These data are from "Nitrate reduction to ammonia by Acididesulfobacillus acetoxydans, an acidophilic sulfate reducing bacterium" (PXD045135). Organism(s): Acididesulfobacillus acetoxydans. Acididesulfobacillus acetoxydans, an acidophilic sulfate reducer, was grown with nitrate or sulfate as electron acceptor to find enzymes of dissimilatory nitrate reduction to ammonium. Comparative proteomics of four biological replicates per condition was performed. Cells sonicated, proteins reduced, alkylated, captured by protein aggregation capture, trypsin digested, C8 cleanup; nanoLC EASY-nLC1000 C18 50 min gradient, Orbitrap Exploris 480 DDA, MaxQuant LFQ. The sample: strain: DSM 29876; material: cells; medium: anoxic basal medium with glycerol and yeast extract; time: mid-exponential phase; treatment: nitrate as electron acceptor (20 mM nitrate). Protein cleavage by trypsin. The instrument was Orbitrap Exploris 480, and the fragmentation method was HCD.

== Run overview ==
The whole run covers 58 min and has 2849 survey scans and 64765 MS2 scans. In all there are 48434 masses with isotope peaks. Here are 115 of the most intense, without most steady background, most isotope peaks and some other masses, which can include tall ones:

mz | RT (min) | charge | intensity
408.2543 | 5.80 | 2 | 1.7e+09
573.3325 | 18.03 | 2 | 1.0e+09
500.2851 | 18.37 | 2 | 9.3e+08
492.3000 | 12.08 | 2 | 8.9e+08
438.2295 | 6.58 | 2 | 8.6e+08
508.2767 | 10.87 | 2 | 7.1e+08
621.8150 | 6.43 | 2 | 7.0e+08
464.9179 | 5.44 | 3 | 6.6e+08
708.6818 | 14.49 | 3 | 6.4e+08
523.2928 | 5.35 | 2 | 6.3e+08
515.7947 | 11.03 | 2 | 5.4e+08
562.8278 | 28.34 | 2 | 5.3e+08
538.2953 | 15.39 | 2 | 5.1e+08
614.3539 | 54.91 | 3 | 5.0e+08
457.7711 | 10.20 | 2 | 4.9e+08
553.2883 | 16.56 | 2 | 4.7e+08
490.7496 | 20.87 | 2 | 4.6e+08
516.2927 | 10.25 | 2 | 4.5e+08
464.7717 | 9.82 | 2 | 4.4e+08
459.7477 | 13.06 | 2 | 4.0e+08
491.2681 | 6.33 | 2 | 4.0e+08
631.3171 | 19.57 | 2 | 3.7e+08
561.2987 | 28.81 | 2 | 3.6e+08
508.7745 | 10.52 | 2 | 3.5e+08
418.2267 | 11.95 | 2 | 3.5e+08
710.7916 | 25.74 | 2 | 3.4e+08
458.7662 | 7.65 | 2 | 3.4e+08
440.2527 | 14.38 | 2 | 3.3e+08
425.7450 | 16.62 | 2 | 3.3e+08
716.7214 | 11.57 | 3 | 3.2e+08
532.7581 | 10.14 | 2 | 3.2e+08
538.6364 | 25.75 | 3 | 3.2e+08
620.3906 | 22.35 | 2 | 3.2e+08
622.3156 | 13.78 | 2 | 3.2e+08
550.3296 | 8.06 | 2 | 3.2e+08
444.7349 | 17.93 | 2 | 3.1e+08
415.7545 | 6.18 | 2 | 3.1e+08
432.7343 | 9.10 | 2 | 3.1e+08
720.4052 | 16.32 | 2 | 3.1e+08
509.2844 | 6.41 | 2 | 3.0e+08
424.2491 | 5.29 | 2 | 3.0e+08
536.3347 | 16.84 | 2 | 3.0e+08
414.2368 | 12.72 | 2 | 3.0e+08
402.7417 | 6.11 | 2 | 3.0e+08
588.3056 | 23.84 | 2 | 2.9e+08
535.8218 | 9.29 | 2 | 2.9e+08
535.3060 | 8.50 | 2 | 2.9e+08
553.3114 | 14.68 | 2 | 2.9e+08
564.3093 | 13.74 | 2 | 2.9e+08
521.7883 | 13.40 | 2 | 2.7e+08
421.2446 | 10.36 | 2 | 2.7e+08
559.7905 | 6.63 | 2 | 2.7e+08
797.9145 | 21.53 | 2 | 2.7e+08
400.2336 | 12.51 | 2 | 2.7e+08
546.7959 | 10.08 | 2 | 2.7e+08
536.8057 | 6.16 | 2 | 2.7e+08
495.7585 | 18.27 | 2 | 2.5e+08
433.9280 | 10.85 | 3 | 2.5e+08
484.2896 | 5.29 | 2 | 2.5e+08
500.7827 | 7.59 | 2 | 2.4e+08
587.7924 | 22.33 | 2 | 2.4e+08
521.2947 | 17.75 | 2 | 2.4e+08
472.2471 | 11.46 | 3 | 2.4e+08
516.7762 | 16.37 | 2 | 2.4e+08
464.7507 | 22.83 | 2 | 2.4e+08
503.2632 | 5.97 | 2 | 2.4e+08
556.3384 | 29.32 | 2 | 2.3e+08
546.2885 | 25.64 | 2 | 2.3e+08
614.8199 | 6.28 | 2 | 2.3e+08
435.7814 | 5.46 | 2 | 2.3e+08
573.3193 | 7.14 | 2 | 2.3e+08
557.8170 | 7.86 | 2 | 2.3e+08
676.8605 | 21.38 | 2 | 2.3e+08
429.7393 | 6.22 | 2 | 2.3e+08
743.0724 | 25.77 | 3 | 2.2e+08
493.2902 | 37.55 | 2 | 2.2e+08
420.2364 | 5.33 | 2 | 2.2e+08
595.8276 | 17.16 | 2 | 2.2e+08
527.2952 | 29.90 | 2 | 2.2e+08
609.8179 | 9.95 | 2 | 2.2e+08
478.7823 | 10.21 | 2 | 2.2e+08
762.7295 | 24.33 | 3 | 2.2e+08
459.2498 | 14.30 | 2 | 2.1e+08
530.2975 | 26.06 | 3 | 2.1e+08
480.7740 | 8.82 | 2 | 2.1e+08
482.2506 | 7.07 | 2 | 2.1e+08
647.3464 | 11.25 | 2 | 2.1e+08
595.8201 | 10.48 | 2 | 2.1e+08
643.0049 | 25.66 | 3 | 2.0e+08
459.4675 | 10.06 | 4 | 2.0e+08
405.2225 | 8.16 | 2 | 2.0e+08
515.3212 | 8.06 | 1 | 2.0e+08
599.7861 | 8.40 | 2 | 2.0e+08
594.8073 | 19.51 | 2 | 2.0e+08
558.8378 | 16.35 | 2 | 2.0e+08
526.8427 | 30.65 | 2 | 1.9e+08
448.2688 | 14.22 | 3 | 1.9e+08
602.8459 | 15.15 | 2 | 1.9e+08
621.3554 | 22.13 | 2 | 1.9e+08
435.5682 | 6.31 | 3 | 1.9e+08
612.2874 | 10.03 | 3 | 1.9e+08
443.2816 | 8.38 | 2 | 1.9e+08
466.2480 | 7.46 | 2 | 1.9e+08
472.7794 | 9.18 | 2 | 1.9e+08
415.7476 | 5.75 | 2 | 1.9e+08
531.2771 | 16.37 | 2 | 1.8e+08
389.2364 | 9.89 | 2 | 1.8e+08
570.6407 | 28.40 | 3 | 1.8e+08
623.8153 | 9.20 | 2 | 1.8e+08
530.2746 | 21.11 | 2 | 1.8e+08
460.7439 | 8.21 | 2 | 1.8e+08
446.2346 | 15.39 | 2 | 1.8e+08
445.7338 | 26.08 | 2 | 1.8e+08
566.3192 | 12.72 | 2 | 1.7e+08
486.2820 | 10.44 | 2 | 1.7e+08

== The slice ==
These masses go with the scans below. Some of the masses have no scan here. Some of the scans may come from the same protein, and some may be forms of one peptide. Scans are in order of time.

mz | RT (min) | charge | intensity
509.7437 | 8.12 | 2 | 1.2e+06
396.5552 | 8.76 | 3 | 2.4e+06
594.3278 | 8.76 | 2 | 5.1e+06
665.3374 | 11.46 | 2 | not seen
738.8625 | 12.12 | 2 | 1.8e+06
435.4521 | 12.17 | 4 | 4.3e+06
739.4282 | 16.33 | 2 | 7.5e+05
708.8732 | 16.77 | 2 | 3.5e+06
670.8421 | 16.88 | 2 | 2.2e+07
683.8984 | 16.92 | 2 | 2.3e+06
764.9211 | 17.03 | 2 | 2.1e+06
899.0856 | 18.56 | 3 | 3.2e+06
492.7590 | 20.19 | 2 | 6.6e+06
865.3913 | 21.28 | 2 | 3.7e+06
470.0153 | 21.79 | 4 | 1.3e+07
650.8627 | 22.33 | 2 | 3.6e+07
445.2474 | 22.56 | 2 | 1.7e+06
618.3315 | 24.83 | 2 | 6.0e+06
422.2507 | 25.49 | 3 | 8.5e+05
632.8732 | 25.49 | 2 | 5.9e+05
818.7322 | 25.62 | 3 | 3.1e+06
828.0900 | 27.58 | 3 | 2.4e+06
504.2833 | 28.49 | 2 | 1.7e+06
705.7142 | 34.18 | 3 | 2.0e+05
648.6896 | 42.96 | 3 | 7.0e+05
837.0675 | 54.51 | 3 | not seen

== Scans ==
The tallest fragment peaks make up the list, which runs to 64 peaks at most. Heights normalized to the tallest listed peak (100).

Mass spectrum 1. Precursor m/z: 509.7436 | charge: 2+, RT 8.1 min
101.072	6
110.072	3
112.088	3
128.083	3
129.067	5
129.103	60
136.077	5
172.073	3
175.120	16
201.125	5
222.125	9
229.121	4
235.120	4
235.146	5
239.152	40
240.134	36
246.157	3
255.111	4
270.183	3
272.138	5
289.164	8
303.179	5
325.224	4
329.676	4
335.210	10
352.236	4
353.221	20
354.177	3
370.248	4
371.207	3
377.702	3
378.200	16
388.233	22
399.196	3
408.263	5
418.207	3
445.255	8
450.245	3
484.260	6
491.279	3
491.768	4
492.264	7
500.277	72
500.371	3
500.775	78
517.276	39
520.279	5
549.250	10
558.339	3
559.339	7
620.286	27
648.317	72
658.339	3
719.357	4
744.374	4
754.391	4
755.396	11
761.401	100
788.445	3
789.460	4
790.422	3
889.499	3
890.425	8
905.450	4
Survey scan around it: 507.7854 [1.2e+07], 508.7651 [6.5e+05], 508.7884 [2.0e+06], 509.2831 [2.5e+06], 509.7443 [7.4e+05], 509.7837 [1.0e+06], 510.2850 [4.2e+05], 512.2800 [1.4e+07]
Rank 1: GAGNVAMDGAR
Est. probability: 0.90
Fragment assignments: a2 at 101.072, imm(R-NH3) at 112.088, b2 at 129.067, y1 at 175.120, y2 at 246.157, y3 at 303.179, a5 at 371.207, b5 at 399.196, y4 at 418.207, y5 at 549.250, y6 at 620.286, y7 at 719.357, y9 at 890.425

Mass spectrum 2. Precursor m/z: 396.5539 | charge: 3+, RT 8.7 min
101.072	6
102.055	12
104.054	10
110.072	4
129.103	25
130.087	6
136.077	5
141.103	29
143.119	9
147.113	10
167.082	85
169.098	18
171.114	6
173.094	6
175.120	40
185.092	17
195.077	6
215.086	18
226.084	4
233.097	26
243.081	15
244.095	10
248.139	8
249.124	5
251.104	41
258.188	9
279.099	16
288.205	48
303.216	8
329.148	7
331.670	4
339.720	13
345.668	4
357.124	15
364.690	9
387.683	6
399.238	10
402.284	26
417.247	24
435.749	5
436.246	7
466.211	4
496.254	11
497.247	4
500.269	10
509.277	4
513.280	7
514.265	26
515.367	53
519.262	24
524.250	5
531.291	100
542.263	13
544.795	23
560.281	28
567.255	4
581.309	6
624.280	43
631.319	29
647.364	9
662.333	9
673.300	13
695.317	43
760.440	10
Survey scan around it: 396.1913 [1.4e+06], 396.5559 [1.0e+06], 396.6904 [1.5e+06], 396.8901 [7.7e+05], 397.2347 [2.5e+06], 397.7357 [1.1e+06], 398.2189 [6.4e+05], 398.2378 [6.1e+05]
Rank 1: VAEQLKPSGMK
Est. probability: 0.90
Fragment assignments: imm(Q) at 101.072, imm(E) at 102.055, imm(M) at 104.054, y1-H2O at 129.103, y1-NH3 at 130.087, a2 at 143.119, y1 at 147.113, b2 at 171.114, y8-H2O(2+) at 435.749, y8-NH3(2+) at 436.246, y9-H2O(2+) at 500.269, y9(2+) at 509.277, y5 at 519.262, y10(2+) at 544.795, y6 at 647.364, y7 at 760.440

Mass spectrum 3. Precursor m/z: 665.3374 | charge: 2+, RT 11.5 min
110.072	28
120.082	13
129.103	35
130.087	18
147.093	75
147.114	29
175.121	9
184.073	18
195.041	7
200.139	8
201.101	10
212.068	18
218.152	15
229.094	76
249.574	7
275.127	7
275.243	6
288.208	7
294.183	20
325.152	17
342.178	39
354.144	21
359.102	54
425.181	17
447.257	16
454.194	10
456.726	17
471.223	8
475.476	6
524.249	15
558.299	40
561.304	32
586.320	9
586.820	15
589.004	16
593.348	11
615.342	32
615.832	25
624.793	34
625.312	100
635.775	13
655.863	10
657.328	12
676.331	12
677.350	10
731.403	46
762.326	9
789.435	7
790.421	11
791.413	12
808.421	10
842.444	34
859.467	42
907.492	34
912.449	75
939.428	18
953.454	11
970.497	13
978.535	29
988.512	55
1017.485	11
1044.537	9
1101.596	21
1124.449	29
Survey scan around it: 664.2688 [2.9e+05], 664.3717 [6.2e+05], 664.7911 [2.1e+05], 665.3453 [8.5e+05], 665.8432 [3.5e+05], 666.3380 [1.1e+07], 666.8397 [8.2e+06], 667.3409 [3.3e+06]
Rank 1: NNLEQGINGTAAK
Est. probability: 0.90
Fragment assignments: y1-H2O at 129.103, y1-NH3 at 130.087, y1 at 147.114, y2-H2O at 200.139, a2 at 201.101, b2-NH3 at 212.068, y2 at 218.152, b2 at 229.094, b3-NH3 at 325.152, b3 at 342.178, y5 at 447.257, b4-NH3 at 454.194, b4 at 471.223, y6 at 561.304, y8 at 731.403, y9-NH3 at 842.444, y9 at 859.467, y10-H2O at 970.497, y10 at 988.512, y11 at 1101.596
Probably co-isolated: TDHAVQTGEVFK, charge 2, m/z 666.34; its peaks: y2 at 294.183, b3 at 354.144, b4 at 425.181, b5 at 524.249, y7 at 808.421, y8 at 907.492, b9 at 939.428, y9 at 978.535

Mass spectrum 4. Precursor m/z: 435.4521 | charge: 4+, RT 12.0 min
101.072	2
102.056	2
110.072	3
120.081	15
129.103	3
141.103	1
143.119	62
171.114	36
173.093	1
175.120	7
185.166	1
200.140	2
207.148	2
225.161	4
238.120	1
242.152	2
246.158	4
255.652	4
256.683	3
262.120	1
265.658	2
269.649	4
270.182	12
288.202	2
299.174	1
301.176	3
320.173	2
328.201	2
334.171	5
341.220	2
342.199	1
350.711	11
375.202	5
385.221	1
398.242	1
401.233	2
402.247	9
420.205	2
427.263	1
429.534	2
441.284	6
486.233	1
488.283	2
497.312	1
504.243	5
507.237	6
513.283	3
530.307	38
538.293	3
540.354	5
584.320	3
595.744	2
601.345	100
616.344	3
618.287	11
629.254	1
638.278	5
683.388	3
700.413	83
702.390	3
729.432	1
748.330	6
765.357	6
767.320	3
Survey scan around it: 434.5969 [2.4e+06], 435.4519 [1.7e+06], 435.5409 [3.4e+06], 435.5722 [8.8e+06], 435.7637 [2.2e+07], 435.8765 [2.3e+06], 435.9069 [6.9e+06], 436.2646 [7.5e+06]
Rank 1: AEEAHHAEEEGINFR
Est. probability: 0.60
Fragment assignments: imm(E) at 102.056, imm(H) at 110.072, imm(F) at 120.081, a2 at 173.093, y1 at 175.120, b11(2+) at 595.744
Probably co-isolated: AKQIVFNEEAR, charge 3, m/z 435.57; its peaks: b2 at 200.140, y2 at 246.158, b3 at 328.201, b4 at 441.284, y4 at 504.243, b5 at 540.354, y5 at 618.287, y6 at 765.357

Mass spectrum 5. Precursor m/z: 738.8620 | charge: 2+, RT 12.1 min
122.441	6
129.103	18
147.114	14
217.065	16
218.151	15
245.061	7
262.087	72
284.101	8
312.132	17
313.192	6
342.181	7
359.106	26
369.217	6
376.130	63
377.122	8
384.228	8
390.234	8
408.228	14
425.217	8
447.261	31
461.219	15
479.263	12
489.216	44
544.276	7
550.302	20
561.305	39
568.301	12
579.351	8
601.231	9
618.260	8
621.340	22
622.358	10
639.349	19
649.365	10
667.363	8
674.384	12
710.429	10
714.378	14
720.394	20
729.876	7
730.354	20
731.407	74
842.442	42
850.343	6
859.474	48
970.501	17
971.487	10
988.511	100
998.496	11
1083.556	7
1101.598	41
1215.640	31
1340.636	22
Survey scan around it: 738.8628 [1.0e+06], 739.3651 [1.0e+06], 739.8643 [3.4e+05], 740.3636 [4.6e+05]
Relative to scan 3, the neutral mass is about 147.05 Da heavier. Shared peaks include scan 3's y1, y2, y5, y6, y8, y9, y10 and y11. Moved by the same mass: that scan's b3 to 489.216 (b4 here), b4 to 618.260 (b5 here).
Rank 1: M[Oxidation]NNLEQGINGTAAK
Est. probability: 0.99
Fragment assignments: y1-H2O at 129.103, y1 at 147.114, y2 at 218.151, b2-NH3 at 245.061, b2 at 262.087, b3-CH4SO at 312.132, int NNL at 342.181, b3-NH3 at 359.106, b3 at 376.130, y4 at 390.234, b4-CH4SO at 425.217, y5 at 447.261, a4 at 461.219, b4 at 489.216, y6-NH3 at 544.276, y6 at 561.305, b5-NH3 at 601.231, b5 at 618.260, y7 at 674.384, y8-NH3 at 714.378, p-NH3(2+) at 730.354, y8 at 731.407, y9-NH3 at 842.442, y9 at 859.474, y10-H2O at 970.501, y10-NH3 at 971.487, y10 at 988.511, y11 at 1101.598, y12 at 1215.640

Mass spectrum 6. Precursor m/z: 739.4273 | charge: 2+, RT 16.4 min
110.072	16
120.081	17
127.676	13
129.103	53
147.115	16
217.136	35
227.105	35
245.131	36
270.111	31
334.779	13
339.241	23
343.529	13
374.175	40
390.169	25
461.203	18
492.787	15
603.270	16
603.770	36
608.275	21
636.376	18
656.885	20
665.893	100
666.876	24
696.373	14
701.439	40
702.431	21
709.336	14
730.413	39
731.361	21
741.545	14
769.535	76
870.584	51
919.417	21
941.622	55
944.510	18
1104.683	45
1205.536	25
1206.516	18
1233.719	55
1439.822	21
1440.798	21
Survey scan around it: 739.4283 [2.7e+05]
Rank 1: FPEYATPIKVGKK
Est. probability: 0.99
Fragment assignments: imm(F) at 120.081, y1-H2O at 129.103, y1 at 147.115, a2 at 217.136, int PE at 227.105, b2 at 245.131, int PIK at 339.241, b3 at 374.175, int PEY at 390.169, int PEYA at 461.203, b5 at 608.275, y12-H2O(2+) at 656.885, y12(2+) at 665.893, b6 at 709.336, p-H2O(2+) at 730.413, y7 at 769.535, y8 at 870.584, y9 at 941.622, y10 at 1104.683, y11 at 1233.719

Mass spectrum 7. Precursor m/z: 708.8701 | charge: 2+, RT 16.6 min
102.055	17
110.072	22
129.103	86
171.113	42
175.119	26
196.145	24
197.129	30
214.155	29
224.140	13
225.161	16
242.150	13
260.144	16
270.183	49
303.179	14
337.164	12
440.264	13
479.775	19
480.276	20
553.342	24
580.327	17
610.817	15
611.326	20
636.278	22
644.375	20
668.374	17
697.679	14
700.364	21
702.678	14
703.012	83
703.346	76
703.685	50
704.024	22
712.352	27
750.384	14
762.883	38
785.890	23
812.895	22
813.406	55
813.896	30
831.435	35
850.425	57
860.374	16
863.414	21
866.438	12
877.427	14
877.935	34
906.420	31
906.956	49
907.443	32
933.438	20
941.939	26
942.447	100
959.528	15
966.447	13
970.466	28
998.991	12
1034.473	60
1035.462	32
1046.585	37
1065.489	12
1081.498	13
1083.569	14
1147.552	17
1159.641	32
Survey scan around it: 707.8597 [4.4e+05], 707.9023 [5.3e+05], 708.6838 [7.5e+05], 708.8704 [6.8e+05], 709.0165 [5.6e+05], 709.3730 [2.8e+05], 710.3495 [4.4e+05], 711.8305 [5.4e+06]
Rank 1: VAVLGAGNVAM[Oxidation]DGAR
Est. probability: 0.99
Fragment assignments: b2 at 171.113, y1 at 175.119, b3 at 270.183, y3 at 303.179, y6 at 636.278, p-NH3(2+) at 700.364, y9 at 906.420, y11 at 1034.473, y12 at 1147.552

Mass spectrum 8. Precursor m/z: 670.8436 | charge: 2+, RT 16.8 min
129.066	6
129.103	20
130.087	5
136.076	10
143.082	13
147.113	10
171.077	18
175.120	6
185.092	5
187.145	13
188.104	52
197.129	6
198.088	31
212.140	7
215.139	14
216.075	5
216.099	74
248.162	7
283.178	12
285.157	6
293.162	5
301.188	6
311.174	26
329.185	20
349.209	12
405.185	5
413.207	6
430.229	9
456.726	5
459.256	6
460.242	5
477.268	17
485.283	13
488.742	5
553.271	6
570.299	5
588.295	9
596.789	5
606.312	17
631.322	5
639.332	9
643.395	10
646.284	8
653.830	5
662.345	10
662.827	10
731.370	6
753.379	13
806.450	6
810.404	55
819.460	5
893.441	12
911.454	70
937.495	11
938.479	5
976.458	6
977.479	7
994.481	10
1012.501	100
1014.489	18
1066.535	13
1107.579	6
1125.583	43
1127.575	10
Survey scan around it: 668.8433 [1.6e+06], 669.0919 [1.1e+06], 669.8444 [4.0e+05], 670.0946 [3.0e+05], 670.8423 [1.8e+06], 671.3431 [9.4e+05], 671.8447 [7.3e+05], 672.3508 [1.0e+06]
Rank 1: NTLTTGFEQTTK
Est. probability: 0.99
Fragment assignments: y1-H2O at 129.103, y1-NH3 at 130.087, y1 at 147.113, int TL-CO at 187.145, a2 at 188.104, int TL-H2O at 197.129, b2-H2O at 198.088, int TL at 215.139, b2 at 216.099, y2 at 248.162, a3 at 301.188, b3-H2O at 311.174, b3 at 329.185, y3 at 349.209, b4-NH3 at 413.207, b4 at 430.229, y4-H2O at 459.256, y4-NH3 at 460.242, y4 at 477.268, b6-H2O at 570.299, b6 at 588.295, y5 at 606.312, y6 at 753.379, y7 at 810.404, y8-H2O at 893.441, y8 at 911.454, y9-H2O at 994.481, y9 at 1012.501, y10-H2O at 1107.579, y10 at 1125.583

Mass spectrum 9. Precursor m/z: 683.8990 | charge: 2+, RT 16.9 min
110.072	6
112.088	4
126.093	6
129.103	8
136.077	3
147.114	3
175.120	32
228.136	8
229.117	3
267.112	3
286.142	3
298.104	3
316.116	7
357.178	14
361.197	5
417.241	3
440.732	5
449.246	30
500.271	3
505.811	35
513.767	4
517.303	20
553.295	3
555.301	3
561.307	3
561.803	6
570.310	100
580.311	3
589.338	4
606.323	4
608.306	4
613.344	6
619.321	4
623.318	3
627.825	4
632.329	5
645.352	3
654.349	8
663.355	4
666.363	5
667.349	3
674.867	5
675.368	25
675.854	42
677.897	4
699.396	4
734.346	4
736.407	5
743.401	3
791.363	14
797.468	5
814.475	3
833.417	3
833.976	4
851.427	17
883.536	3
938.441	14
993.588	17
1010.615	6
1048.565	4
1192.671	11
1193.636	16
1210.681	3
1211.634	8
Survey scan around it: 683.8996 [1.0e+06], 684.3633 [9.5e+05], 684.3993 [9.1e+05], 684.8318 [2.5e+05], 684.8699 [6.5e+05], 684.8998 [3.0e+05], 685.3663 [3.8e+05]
Rank 1: K[Acetyl]GEPVAIGRLER
Est. probability: 0.70
Fragment assignments: imm(R-NH3) at 112.088, imm(K(ac)-NH3) at 126.093, y1 at 175.120, b2 at 228.136, b3 at 357.178, y3 at 417.241, y9(2+) at 505.811, b5 at 553.295, b6-H2O at 606.323, y5-NH3 at 613.344, y7-NH3 at 797.468, y7 at 814.475, y9-NH3 at 993.588, y9 at 1010.615, b11 at 1192.671
Probably co-isolated: EGEIFGGTGTGEGR, charge 2, m/z 683.82; its peaks: b3 at 316.116, y8 at 734.346, b8 at 791.363, y10 at 938.441

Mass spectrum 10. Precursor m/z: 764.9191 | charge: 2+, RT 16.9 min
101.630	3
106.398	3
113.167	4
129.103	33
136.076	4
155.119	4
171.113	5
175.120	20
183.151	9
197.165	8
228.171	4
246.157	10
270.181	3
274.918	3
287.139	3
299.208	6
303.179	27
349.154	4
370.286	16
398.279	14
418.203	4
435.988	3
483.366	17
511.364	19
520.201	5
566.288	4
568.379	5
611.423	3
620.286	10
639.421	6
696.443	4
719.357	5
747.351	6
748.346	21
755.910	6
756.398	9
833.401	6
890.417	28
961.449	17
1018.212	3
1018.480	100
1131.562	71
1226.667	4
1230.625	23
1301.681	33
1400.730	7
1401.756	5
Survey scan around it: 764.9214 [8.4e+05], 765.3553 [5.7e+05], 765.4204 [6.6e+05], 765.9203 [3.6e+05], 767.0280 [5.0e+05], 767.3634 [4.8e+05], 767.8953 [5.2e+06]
Relative to scan 1, this peptide measures about 510.35 Da heavier. The peaks in common include scan 1's y1, y2, y3, y4, y6, y7 and y9. Moved by the same mass: that scan's b2 to 639.421 (b7 here).
Rank 1: KVAVLGAGNVAMDGAR
Est. probability: 0.99
Fragment assignments: int VA at 171.113, y1 at 175.120, b2 at 228.171, y2 at 246.157, int VAV at 270.181, b3 at 299.208, y3 at 303.179, a4 at 370.286, b4 at 398.279, y4 at 418.203, a5 at 483.366, b5 at 511.364, y12(2+) at 566.288, b6 at 568.379, a7 at 611.423, y6 at 620.286, b7 at 639.421, b8 at 696.443, y7 at 719.357, p-H2O(2+) at 755.910, p-NH3(2+) at 756.398, y8 at 833.401, y9 at 890.417, y10 at 961.449, y11 at 1018.480, y12 at 1131.562, b13 at 1226.667, y13 at 1230.625, y14 at 1301.681, y15 at 1400.730

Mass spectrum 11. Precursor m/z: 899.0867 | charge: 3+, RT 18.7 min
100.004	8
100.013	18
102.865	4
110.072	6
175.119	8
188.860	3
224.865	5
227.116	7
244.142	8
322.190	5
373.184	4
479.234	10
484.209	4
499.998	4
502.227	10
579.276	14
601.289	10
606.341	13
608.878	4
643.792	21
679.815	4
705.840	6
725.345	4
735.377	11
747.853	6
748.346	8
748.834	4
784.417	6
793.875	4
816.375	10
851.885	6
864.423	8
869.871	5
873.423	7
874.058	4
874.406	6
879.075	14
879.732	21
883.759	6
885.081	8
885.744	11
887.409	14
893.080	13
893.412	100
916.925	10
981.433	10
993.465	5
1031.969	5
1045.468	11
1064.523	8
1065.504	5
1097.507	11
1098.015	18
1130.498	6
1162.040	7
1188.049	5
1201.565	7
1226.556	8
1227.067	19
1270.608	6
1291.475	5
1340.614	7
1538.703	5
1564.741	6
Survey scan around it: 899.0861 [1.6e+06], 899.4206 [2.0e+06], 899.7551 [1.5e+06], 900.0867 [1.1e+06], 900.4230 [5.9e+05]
Rank 1: SREEMPARAEEAHHAEEEGINFR
Est. probability: 0.99
Fragment assignments: imm(H) at 110.072, y1 at 175.119, b2-NH3 at 227.116, b2 at 244.142, y2 at 322.190, b3 at 373.184, b8(2+) at 479.234, b4-H2O at 484.209, b4 at 502.227, b10(2+) at 579.276, y10(2+) at 601.289, y5 at 606.341, b11(2+) at 643.792, y6 at 735.377, b13(2+) at 747.853, b14(2+) at 816.375, b15(2+) at 851.885, y7 at 864.423, p-H2O(3+) at 893.080, p-NH3(3+) at 893.412, y8 at 993.465, y18(2+) at 1031.969, b18(2+) at 1045.468, y19(2+) at 1097.507, y19(2+) M+1 at 1098.015, b20(2+) at 1130.498, y20(2+) at 1162.040, y10 at 1201.565, y21(2+) at 1226.556, y21(2+) M+1 at 1227.067, b12-NH3 at 1340.614, y13 at 1538.703

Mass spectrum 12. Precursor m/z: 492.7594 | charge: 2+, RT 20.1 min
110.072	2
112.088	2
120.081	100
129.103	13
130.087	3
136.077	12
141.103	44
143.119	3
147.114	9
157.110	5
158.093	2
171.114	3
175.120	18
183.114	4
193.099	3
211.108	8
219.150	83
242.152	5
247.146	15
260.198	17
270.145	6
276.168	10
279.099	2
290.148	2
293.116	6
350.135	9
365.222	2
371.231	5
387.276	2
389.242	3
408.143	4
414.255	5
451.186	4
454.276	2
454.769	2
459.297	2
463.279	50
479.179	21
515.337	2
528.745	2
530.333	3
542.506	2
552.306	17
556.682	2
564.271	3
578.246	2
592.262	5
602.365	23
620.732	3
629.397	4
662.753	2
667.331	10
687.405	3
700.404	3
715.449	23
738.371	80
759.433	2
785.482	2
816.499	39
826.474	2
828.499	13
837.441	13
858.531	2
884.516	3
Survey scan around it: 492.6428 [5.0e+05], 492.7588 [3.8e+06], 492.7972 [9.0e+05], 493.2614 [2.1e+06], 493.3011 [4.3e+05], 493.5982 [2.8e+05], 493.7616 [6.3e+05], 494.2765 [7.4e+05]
Rank 1: FVADYEIK
Est. probability: 0.99
Fragment assignments: imm(F) at 120.081, y1-H2O at 129.103, y1-NH3 at 130.087, imm(Y) at 136.077, int VA-CO at 143.119, y1 at 147.114, int VA at 171.114, a2 at 219.150, b2 at 247.146, y2 at 260.198, int DY at 279.099, int YE at 293.116, int ADY at 350.135, y3-H2O at 371.231, y3 at 389.242, int DYE at 408.143, int ADYE at 479.179, y4 at 552.306, y5 at 667.331, y6 at 738.371, y7 at 837.441

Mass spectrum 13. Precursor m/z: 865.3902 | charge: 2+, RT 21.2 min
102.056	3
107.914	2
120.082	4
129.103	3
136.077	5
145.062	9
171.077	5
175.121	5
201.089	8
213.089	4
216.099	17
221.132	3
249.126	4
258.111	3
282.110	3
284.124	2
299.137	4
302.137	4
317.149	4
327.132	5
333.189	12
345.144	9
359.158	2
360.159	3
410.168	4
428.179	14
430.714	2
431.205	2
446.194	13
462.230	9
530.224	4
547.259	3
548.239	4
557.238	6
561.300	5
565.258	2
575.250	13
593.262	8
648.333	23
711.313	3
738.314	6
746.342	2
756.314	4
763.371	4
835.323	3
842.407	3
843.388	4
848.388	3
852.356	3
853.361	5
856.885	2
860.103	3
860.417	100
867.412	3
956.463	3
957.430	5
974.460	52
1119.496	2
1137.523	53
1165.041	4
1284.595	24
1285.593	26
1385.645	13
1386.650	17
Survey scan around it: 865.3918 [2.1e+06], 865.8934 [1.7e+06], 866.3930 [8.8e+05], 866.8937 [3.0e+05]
Rank 1: SGAETFYNPDSVEGTR
Est. probability: 0.99
Fragment assignments: imm(E) at 102.056, imm(F) at 120.082, imm(Y) at 136.077, b2 at 145.062, y1 at 175.121, int AE at 201.089, int PD at 213.089, b3 at 216.099, int TF-CO at 221.132, int TF at 249.126, int GAE at 258.111, int AET-H2O at 284.124, int AET at 302.137, a4 at 317.149, b4-H2O at 327.132, y3 at 333.189, b4 at 345.144, int GAET at 359.158, b5-H2O at 428.179, y8(2+) at 430.714, b5 at 446.194, y4 at 462.230, y5 at 561.300, b6-H2O at 575.250, b6 at 593.262, y6 at 648.333, b7-H2O at 738.314, y7-NH3 at 746.342, b7 at 756.314, y7 at 763.371, y8-H2O at 842.407, y8-NH3 at 843.388, b8-H2O at 852.356, p-NH3(2+) at 856.885, y8 at 860.417, y9-H2O at 956.463, y9-NH3 at 957.430, y9 at 974.460, y10-H2O at 1119.496, y10 at 1137.523, y11 at 1284.595, y11 M+1 at 1285.593, y12 at 1385.645, y12 M+1 at 1386.650

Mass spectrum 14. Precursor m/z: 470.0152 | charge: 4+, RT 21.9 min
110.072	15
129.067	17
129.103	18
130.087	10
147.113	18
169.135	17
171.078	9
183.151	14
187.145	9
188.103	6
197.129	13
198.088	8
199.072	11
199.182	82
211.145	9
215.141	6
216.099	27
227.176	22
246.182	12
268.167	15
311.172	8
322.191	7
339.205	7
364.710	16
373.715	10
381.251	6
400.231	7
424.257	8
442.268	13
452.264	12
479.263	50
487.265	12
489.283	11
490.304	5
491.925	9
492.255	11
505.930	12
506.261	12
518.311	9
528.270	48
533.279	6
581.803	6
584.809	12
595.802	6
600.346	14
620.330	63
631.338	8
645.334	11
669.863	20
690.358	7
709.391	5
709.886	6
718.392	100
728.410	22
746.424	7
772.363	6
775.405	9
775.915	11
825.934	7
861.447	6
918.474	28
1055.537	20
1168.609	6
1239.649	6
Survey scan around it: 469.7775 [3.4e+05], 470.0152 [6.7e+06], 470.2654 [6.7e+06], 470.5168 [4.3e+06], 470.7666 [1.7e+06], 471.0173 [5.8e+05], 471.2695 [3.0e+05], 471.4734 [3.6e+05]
Rank 1: LLTNPVALHGDEKGWVK
Est. probability: 0.99
Fragment assignments: imm(H) at 110.072, y1-H2O at 129.103, y1-NH3 at 130.087, y1 at 147.113, int PV-CO at 169.135, int LT-CO at 187.145, int TN-CO at 188.103, int PV at 197.129, int TN-H2O at 198.088, a2 at 199.182, int LT at 215.141, int TN at 216.099, b2 at 227.176, y2 at 246.182, int PVA at 268.167, int NPV at 311.172, int ALH at 322.191, y6-H2O(2+) at 364.710, y6(2+) at 373.715, int PVAL at 381.251, b4-H2O at 424.257, b4 at 442.268, y13(3+) at 479.263, y4 at 489.283, int PVALH at 518.311, y9(2+) at 528.270, y10(2+) at 584.809, y5-NH3 at 600.346, y11(2+) at 620.330, y12(2+) at 669.863, y13-H2O(2+) at 709.391, y13-NH3(2+) at 709.886, y13(2+) at 718.392, y6-H2O at 728.410, y6 at 746.424, y14(2+) at 775.405, y15(2+) at 825.934, y7 at 861.447, y8 at 918.474, y9 at 1055.537, y10 at 1168.609, y11 at 1239.649

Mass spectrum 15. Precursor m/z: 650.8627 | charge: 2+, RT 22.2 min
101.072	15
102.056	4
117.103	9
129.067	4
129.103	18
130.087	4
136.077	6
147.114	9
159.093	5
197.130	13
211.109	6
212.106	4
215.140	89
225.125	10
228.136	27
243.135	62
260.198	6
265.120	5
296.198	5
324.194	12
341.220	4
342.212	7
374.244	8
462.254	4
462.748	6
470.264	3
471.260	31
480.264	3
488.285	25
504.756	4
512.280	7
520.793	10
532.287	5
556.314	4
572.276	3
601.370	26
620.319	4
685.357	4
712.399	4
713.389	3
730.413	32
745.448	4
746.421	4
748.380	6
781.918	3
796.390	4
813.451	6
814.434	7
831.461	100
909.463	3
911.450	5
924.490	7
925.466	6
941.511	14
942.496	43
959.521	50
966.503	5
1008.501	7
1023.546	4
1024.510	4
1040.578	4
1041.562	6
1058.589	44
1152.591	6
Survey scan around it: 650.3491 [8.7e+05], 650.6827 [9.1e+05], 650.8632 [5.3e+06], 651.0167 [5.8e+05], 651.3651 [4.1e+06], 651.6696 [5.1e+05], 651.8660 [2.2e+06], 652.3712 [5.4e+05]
Rank 1: EIVQTEINNLK
Est. probability: 0.99
Fragment assignments: imm(Q) at 101.072, a1 at 102.056, y1-H2O at 129.103, y1-NH3 at 130.087, y1 at 147.114, a2 at 215.140, b2-H2O at 225.125, int VQ at 228.136, b2 at 243.135, y2 at 260.198, b3-H2O at 324.194, int IVQ at 341.220, y3 at 374.244, b4 at 470.264, y4-NH3 at 471.260, y8(2+) at 480.264, y4 at 488.285, y9-H2O(2+) at 520.793, y5 at 601.370, y6-H2O at 712.399, y6-NH3 at 713.389, y6 at 730.413, y7-NH3 at 814.434, y7 at 831.461, y8-H2O at 941.511, y8-NH3 at 942.496, y8 at 959.521, y9-H2O at 1040.578, y9-NH3 at 1041.562, y9 at 1058.589
Probably co-isolated: KSTAPALQWGYNSLERK, charge 3, m/z 650.35; its peaks: b6 at 556.314, y6 at 746.421, y8 at 966.503, y9 at 1152.591

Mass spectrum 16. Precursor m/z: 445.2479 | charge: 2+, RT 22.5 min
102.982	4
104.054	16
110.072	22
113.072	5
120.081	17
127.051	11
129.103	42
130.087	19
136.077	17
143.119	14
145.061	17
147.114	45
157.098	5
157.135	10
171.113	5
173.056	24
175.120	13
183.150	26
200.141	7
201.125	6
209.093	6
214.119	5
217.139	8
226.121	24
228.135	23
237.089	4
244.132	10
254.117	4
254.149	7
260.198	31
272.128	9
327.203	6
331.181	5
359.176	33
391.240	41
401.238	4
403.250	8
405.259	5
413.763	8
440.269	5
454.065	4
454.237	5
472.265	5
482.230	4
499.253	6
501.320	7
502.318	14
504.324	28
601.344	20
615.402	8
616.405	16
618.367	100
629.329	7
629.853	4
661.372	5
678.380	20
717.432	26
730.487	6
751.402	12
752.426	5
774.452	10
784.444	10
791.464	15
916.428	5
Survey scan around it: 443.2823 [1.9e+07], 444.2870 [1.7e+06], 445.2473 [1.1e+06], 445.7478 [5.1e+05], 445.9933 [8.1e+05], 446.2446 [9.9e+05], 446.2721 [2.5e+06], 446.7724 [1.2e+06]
Rank 1: DGVNLMIK
Est. probability: 0.99
Fragment assignments: imm(M) at 104.054, y1-H2O at 129.103, y1-NH3 at 130.087, a2 at 145.061, y1 at 147.114, int GV at 157.098, b2 at 173.056, int NL-CO at 200.141, int VN at 214.119, int NL at 228.135, a3 at 244.132, b3-H2O at 254.117, y2 at 260.198, b3 at 272.128, int VNL at 327.203, int NLM at 359.176, y3 at 391.240, int NLMI at 472.265, b5-NH3 at 482.230, b5 at 499.253, y4 at 504.324, y5-NH3 at 601.344, y5 at 618.367, y6 at 717.432, y7 at 774.452

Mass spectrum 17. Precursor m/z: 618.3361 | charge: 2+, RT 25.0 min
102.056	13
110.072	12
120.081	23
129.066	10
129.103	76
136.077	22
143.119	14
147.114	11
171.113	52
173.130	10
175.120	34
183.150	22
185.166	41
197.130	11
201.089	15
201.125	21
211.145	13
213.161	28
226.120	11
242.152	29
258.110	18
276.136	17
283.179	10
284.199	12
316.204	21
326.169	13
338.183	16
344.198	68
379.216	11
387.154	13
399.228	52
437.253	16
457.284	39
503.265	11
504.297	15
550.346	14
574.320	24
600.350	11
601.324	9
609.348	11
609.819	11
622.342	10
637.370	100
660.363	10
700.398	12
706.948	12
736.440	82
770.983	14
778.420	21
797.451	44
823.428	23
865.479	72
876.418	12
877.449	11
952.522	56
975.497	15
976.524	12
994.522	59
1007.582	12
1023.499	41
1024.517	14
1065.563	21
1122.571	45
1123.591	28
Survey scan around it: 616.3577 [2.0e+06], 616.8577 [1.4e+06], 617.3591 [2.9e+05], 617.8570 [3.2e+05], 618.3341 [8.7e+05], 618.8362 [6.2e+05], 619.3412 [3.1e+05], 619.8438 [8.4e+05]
Rank 1: LGAEEVSIVYR
Est. probability: 0.99
Fragment assignments: imm(E) at 102.056, imm(Y) at 136.077, a2 at 143.119, b2 at 171.113, y1 at 175.120, b3 at 242.152, int GAE at 258.110, y2 at 338.183, int GAEE at 387.154, y3 at 437.253, p-NH3(2+) at 609.819, y5 at 637.370, y6 at 736.440, y7 at 865.479, y8-H2O at 976.524, y8 at 994.522, y9 at 1065.563, y10 at 1122.571

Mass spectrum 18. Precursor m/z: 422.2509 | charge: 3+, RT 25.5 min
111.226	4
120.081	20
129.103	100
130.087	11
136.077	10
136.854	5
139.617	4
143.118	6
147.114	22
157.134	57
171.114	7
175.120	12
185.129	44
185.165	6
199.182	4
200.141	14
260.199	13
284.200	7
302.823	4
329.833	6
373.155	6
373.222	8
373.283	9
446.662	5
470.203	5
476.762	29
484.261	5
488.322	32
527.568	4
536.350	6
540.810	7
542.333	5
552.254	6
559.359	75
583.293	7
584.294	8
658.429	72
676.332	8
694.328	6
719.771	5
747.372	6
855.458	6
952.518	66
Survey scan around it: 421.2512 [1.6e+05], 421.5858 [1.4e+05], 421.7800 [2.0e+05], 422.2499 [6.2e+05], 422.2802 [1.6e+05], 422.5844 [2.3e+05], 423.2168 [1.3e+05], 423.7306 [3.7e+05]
Rank 1: IAKPGDFYLLK
Est. probability: 0.99
Fragment assignments: imm(F) at 120.081, y1-H2O at 129.103, y1-NH3 at 130.087, imm(Y) at 136.077, y1 at 147.114, a2 at 157.134, b2 at 185.129, int AK at 200.141, y2 at 260.199, y3 at 373.283, y8(2+) at 476.762, y4 at 536.350, y9(2+) at 540.810, y7 at 855.458, y8 at 952.518

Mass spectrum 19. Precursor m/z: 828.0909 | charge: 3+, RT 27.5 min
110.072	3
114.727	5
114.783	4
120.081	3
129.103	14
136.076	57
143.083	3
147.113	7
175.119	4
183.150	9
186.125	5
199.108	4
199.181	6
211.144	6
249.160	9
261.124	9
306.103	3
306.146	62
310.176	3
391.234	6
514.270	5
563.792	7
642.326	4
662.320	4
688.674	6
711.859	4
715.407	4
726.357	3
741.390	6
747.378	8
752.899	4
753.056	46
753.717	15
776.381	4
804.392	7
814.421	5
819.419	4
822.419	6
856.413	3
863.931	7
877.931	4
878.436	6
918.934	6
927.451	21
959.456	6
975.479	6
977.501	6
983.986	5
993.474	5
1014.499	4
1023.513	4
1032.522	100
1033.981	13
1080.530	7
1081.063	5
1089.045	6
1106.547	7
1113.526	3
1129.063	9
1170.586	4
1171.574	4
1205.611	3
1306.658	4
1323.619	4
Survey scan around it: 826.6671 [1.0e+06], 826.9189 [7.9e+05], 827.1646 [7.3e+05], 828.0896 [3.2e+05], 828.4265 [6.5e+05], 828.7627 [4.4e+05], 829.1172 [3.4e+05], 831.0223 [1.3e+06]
Rank 1: AAYIPIPDRVEYTHDVQGFYK
Est. probability: 0.99
Fragment assignments: imm(H) at 110.072, imm(F) at 120.081, y1-H2O at 129.103, imm(Y) at 136.076, b2 at 143.083, y1 at 147.113, int IP-CO at 183.150, int IP at 211.144, b3 at 306.146, y2 at 310.176, y4 at 514.270, y5 at 642.326, y6 at 741.390, p-NH3(3+) at 822.419, y7 at 856.413, y15-NH3(2+) at 918.934, y15(2+) at 927.451, y8-H2O at 975.479, y16(2+) at 983.986, y8 at 993.474, y17-H2O(2+) at 1023.513, y17(2+) at 1032.522, y18-NH3(2+) at 1080.530, y18(2+) at 1089.045, y19(2+) at 1170.586

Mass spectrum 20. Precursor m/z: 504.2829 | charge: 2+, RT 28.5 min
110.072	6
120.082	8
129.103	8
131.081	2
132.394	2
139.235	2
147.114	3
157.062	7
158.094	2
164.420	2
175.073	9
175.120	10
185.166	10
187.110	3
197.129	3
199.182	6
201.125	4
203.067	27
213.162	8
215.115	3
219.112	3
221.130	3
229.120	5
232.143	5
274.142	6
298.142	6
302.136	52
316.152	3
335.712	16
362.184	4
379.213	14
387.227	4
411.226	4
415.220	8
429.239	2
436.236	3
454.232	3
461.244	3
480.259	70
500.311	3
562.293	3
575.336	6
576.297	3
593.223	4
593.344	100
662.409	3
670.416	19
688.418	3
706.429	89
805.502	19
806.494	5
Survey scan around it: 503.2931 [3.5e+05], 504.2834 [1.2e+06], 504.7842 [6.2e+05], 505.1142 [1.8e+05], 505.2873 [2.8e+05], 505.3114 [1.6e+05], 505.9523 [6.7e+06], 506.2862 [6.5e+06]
Rank 1: SDVLLTFGR
Est. probability: 0.99
Fragment assignments: imm(F) at 120.082, y1-NH3 at 158.094, a2 at 175.073, y1 at 175.120, int VL-CO at 185.166, b2 at 203.067, int VL at 213.162, y2-NH3 at 215.115, y2 at 232.143, a3 at 274.142, b3 at 302.136, y3-NH3 at 362.184, y3 at 379.213, a4 at 387.227, b4 at 415.220, y4 at 480.259, y5-H2O at 575.336, y5 at 593.344, y6-H2O at 688.418, y6 at 706.429, y7 at 805.502

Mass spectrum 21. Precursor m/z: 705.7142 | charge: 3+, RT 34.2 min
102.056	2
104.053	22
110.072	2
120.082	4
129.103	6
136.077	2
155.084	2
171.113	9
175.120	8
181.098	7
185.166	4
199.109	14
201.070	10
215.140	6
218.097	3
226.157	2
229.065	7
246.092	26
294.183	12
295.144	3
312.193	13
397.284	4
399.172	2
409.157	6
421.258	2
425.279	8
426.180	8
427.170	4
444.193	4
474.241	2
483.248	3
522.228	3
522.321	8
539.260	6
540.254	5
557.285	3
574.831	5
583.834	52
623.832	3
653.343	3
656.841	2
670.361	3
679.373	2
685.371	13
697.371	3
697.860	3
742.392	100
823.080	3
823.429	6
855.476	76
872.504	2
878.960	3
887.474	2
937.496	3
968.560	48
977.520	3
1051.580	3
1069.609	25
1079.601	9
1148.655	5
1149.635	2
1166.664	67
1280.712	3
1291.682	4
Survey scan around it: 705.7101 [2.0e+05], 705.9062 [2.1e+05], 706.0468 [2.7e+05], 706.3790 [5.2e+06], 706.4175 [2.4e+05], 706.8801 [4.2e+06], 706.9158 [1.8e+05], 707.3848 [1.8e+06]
Rank 1: EIVQTEINNLKEMGVEIR
Est. probability: 0.60
Fragment assignments: a1 at 102.056, imm(M) at 104.053, y1 at 175.120, a2 at 215.140, b12-H2O(2+) at 697.371, b12-NH3(2+) at 697.860, y14(2+) at 823.429, y15-NH3(2+) at 878.960, y15(2+) at 887.474
Probably co-isolated: MNPTLLGYTFVR, charge 2, m/z 706.38; its peaks: b2 at 246.092, y3 at 421.258, b4 at 444.193, b6 at 670.361, y5 at 685.371, y6 at 742.392, y7 at 855.476, y8 at 968.560, y9 at 1069.609, y10 at 1166.664

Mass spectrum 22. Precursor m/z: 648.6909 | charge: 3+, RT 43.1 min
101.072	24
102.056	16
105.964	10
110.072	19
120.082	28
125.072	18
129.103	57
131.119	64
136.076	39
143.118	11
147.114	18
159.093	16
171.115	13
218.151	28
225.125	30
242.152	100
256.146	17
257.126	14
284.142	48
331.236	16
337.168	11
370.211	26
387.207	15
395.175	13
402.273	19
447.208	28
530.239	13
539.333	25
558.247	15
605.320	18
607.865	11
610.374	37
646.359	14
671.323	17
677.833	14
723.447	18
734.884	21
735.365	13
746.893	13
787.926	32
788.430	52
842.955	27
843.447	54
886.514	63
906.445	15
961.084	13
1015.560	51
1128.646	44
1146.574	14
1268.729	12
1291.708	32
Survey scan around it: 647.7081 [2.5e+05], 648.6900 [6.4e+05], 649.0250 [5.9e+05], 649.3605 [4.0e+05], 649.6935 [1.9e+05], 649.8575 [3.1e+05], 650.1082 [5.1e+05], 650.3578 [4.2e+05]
Rank 1: LQQPWYLEYLAHAIAK
Est. probability: 0.99
Fragment assignments: imm(Q) at 101.072, imm(E) at 102.056, imm(H) at 110.072, y1-H2O at 129.103, imm(Y) at 136.076, y1 at 147.114, imm(W) at 159.093, y2 at 218.151, b2-NH3 at 225.125, b2 at 242.152, int PW-CO at 256.146, int QQ at 257.126, int PW at 284.142, y3 at 331.236, b3 at 370.211, y4 at 402.273, int PWY at 447.208, y5 at 539.333, y6 at 610.374, y11(2+) at 646.359, y7 at 723.447, y13(2+) at 787.926, y13(2+) M+1 at 788.430, y14-H2O(2+) at 842.955, y14-NH3(2+) at 843.447, y8 at 886.514, y9 at 1015.560, y10 at 1128.646, y11 at 1291.708

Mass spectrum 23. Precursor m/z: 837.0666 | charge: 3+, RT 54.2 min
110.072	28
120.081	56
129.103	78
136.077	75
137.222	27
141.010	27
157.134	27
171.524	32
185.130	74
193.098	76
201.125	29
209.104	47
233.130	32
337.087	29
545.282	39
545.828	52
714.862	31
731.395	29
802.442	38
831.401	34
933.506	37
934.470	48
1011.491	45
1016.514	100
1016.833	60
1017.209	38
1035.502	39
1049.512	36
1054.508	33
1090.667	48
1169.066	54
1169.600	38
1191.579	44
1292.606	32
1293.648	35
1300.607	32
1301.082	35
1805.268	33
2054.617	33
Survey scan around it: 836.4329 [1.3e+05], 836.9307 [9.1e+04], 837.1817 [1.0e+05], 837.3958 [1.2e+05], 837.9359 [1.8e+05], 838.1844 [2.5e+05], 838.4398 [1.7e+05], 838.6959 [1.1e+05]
Rank 1: AHNFDEVALGYTEEMAVEEAKR
Est. probability: 0.90
Fragment assignments: imm(H) at 110.072, imm(F) at 120.081, imm(Y) at 136.077, b2 at 209.104, y6 at 731.395, y7 at 802.442, p-NH3(3+) at 831.401, y18-H2O(2+) at 1011.491, b10 at 1054.508, y10 at 1191.579, y11 at 1292.606, b12-H2O at 1300.607

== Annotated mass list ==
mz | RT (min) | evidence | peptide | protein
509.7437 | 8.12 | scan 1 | GAGNVAMDGAR | Ferredoxin-NADP+ reductase (A0A8S0VXP4)
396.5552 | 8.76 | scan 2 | VAEQLKPSGMK | N-acetylmuramoyl-L-alanine amidase (A0A8S0Y1S1)
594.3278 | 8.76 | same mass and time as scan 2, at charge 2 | VAEQLKPSGMK | N-acetylmuramoyl-L-alanine amidase (A0A8S0Y1S1)
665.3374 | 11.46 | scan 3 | NNLEQGINGTAAK | a variant or close relative of Transcriptional regulator Spx (A0A8S0W3U7)
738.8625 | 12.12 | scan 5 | M[Oxidation]NNLEQGINGTAAK | a variant or close relative of Transcriptional regulator Spx (A0A8S0W3U7)
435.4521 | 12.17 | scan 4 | AEEAHHAEEEGINFR (uncertain) | Ferredoxin-NADP+ reductase (A0A8S0VXP4), if the peptide is right
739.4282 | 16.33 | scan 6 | FPEYATPIKVGKK | Ferredoxin-NADP+ reductase (A0A8S0VXP4)
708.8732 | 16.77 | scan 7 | VAVLGAGNVAM[Oxidation]DGAR | Ferredoxin-NADP+ reductase (A0A8S0VXP4)
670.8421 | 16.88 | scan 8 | NTLTTGFEQTTK | Transcriptional regulator Spx (A0A8S0W3U7)
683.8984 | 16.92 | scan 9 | K[Acetyl]GEPVAIGRLER (uncertain) | Ferredoxin-NADP+ reductase (A0A8S0VXP4), if the peptide is right
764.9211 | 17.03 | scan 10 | KVAVLGAGNVAMDGAR | Ferredoxin-NADP+ reductase (A0A8S0VXP4)
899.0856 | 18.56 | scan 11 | SREEMPARAEEAHHAEEEGINFR | Ferredoxin-NADP+ reductase (A0A8S0VXP4)
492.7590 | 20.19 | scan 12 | FVADYEIK | Ferredoxin-NADP+ reductase (A0A8S0VXP4)
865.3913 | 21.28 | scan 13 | SGAETFYNPDSVEGTR | N-acetylmuramoyl-L-alanine amidase (A0A8S0Y1S1)
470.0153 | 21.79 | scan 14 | LLTNPVALHGDEKGWVK | Ferredoxin-NADP+ reductase (A0A8S0VXP4)
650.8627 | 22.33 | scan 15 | EIVQTEINNLK | Ferredoxin-NADP+ reductase (A0A8S0VXP4)
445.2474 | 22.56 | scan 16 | DGVNLMIK | Transcriptional regulator Spx (A0A8S0W3U7)
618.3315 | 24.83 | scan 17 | LGAEEVSIVYR | Ferredoxin-NADP+ reductase (A0A8S0VXP4)
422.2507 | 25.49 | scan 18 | IAKPGDFYLLK | N-acetylmuramoyl-L-alanine amidase (A0A8S0Y1S1)
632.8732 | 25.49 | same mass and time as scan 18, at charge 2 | IAKPGDFYLLK | N-acetylmuramoyl-L-alanine amidase (A0A8S0Y1S1)
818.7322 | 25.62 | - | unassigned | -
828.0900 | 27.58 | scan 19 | AAYIPIPDRVEYTHDVQGFYK | Transcriptional regulator Spx (A0A8S0W3U7)
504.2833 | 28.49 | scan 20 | SDVLLTFGR | Transcriptional regulator Spx (A0A8S0W3U7)
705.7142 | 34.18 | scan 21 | EIVQTEINNLKEMGVEIR (uncertain) | Ferredoxin-NADP+ reductase (A0A8S0VXP4), if the peptide is right
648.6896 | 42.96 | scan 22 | LQQPWYLEYLAHAIAK | N-acetylmuramoyl-L-alanine amidase (A0A8S0Y1S1)
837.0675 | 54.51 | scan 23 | AHNFDEVALGYTEEMAVEEAKR | Ferredoxin-NADP+ reductase (A0A8S0VXP4)

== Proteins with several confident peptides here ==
- Scans 1, 6, 7, 10, 11, 12, 14, 15, 17 and 23: 10 peptides of Ferredoxin-NADP+ reductase (DEACI_2509, A0A8S0VXP4). These scans cover residues 19-40, 119-126, 190-200, 270-297, 302-312 and 314-353 of its 467 residues. Scans 4, 9 and 21 may belong here too.
- Scans 2, 13, 18 and 22: 4 peptides of N-acetylmuramoyl-L-alanine amidase (DEACI_0509, A0A8S0Y1S1). These scans cover residues 81-91, 147-162, 181-191 and 214-229 of its 238 residues.
- Scans 3, 5, 8, 16, 19 and 20: 6 peptides of Transcriptional regulator Spx (DEACI_2614, A0A8S0W3U7) or of its close relatives.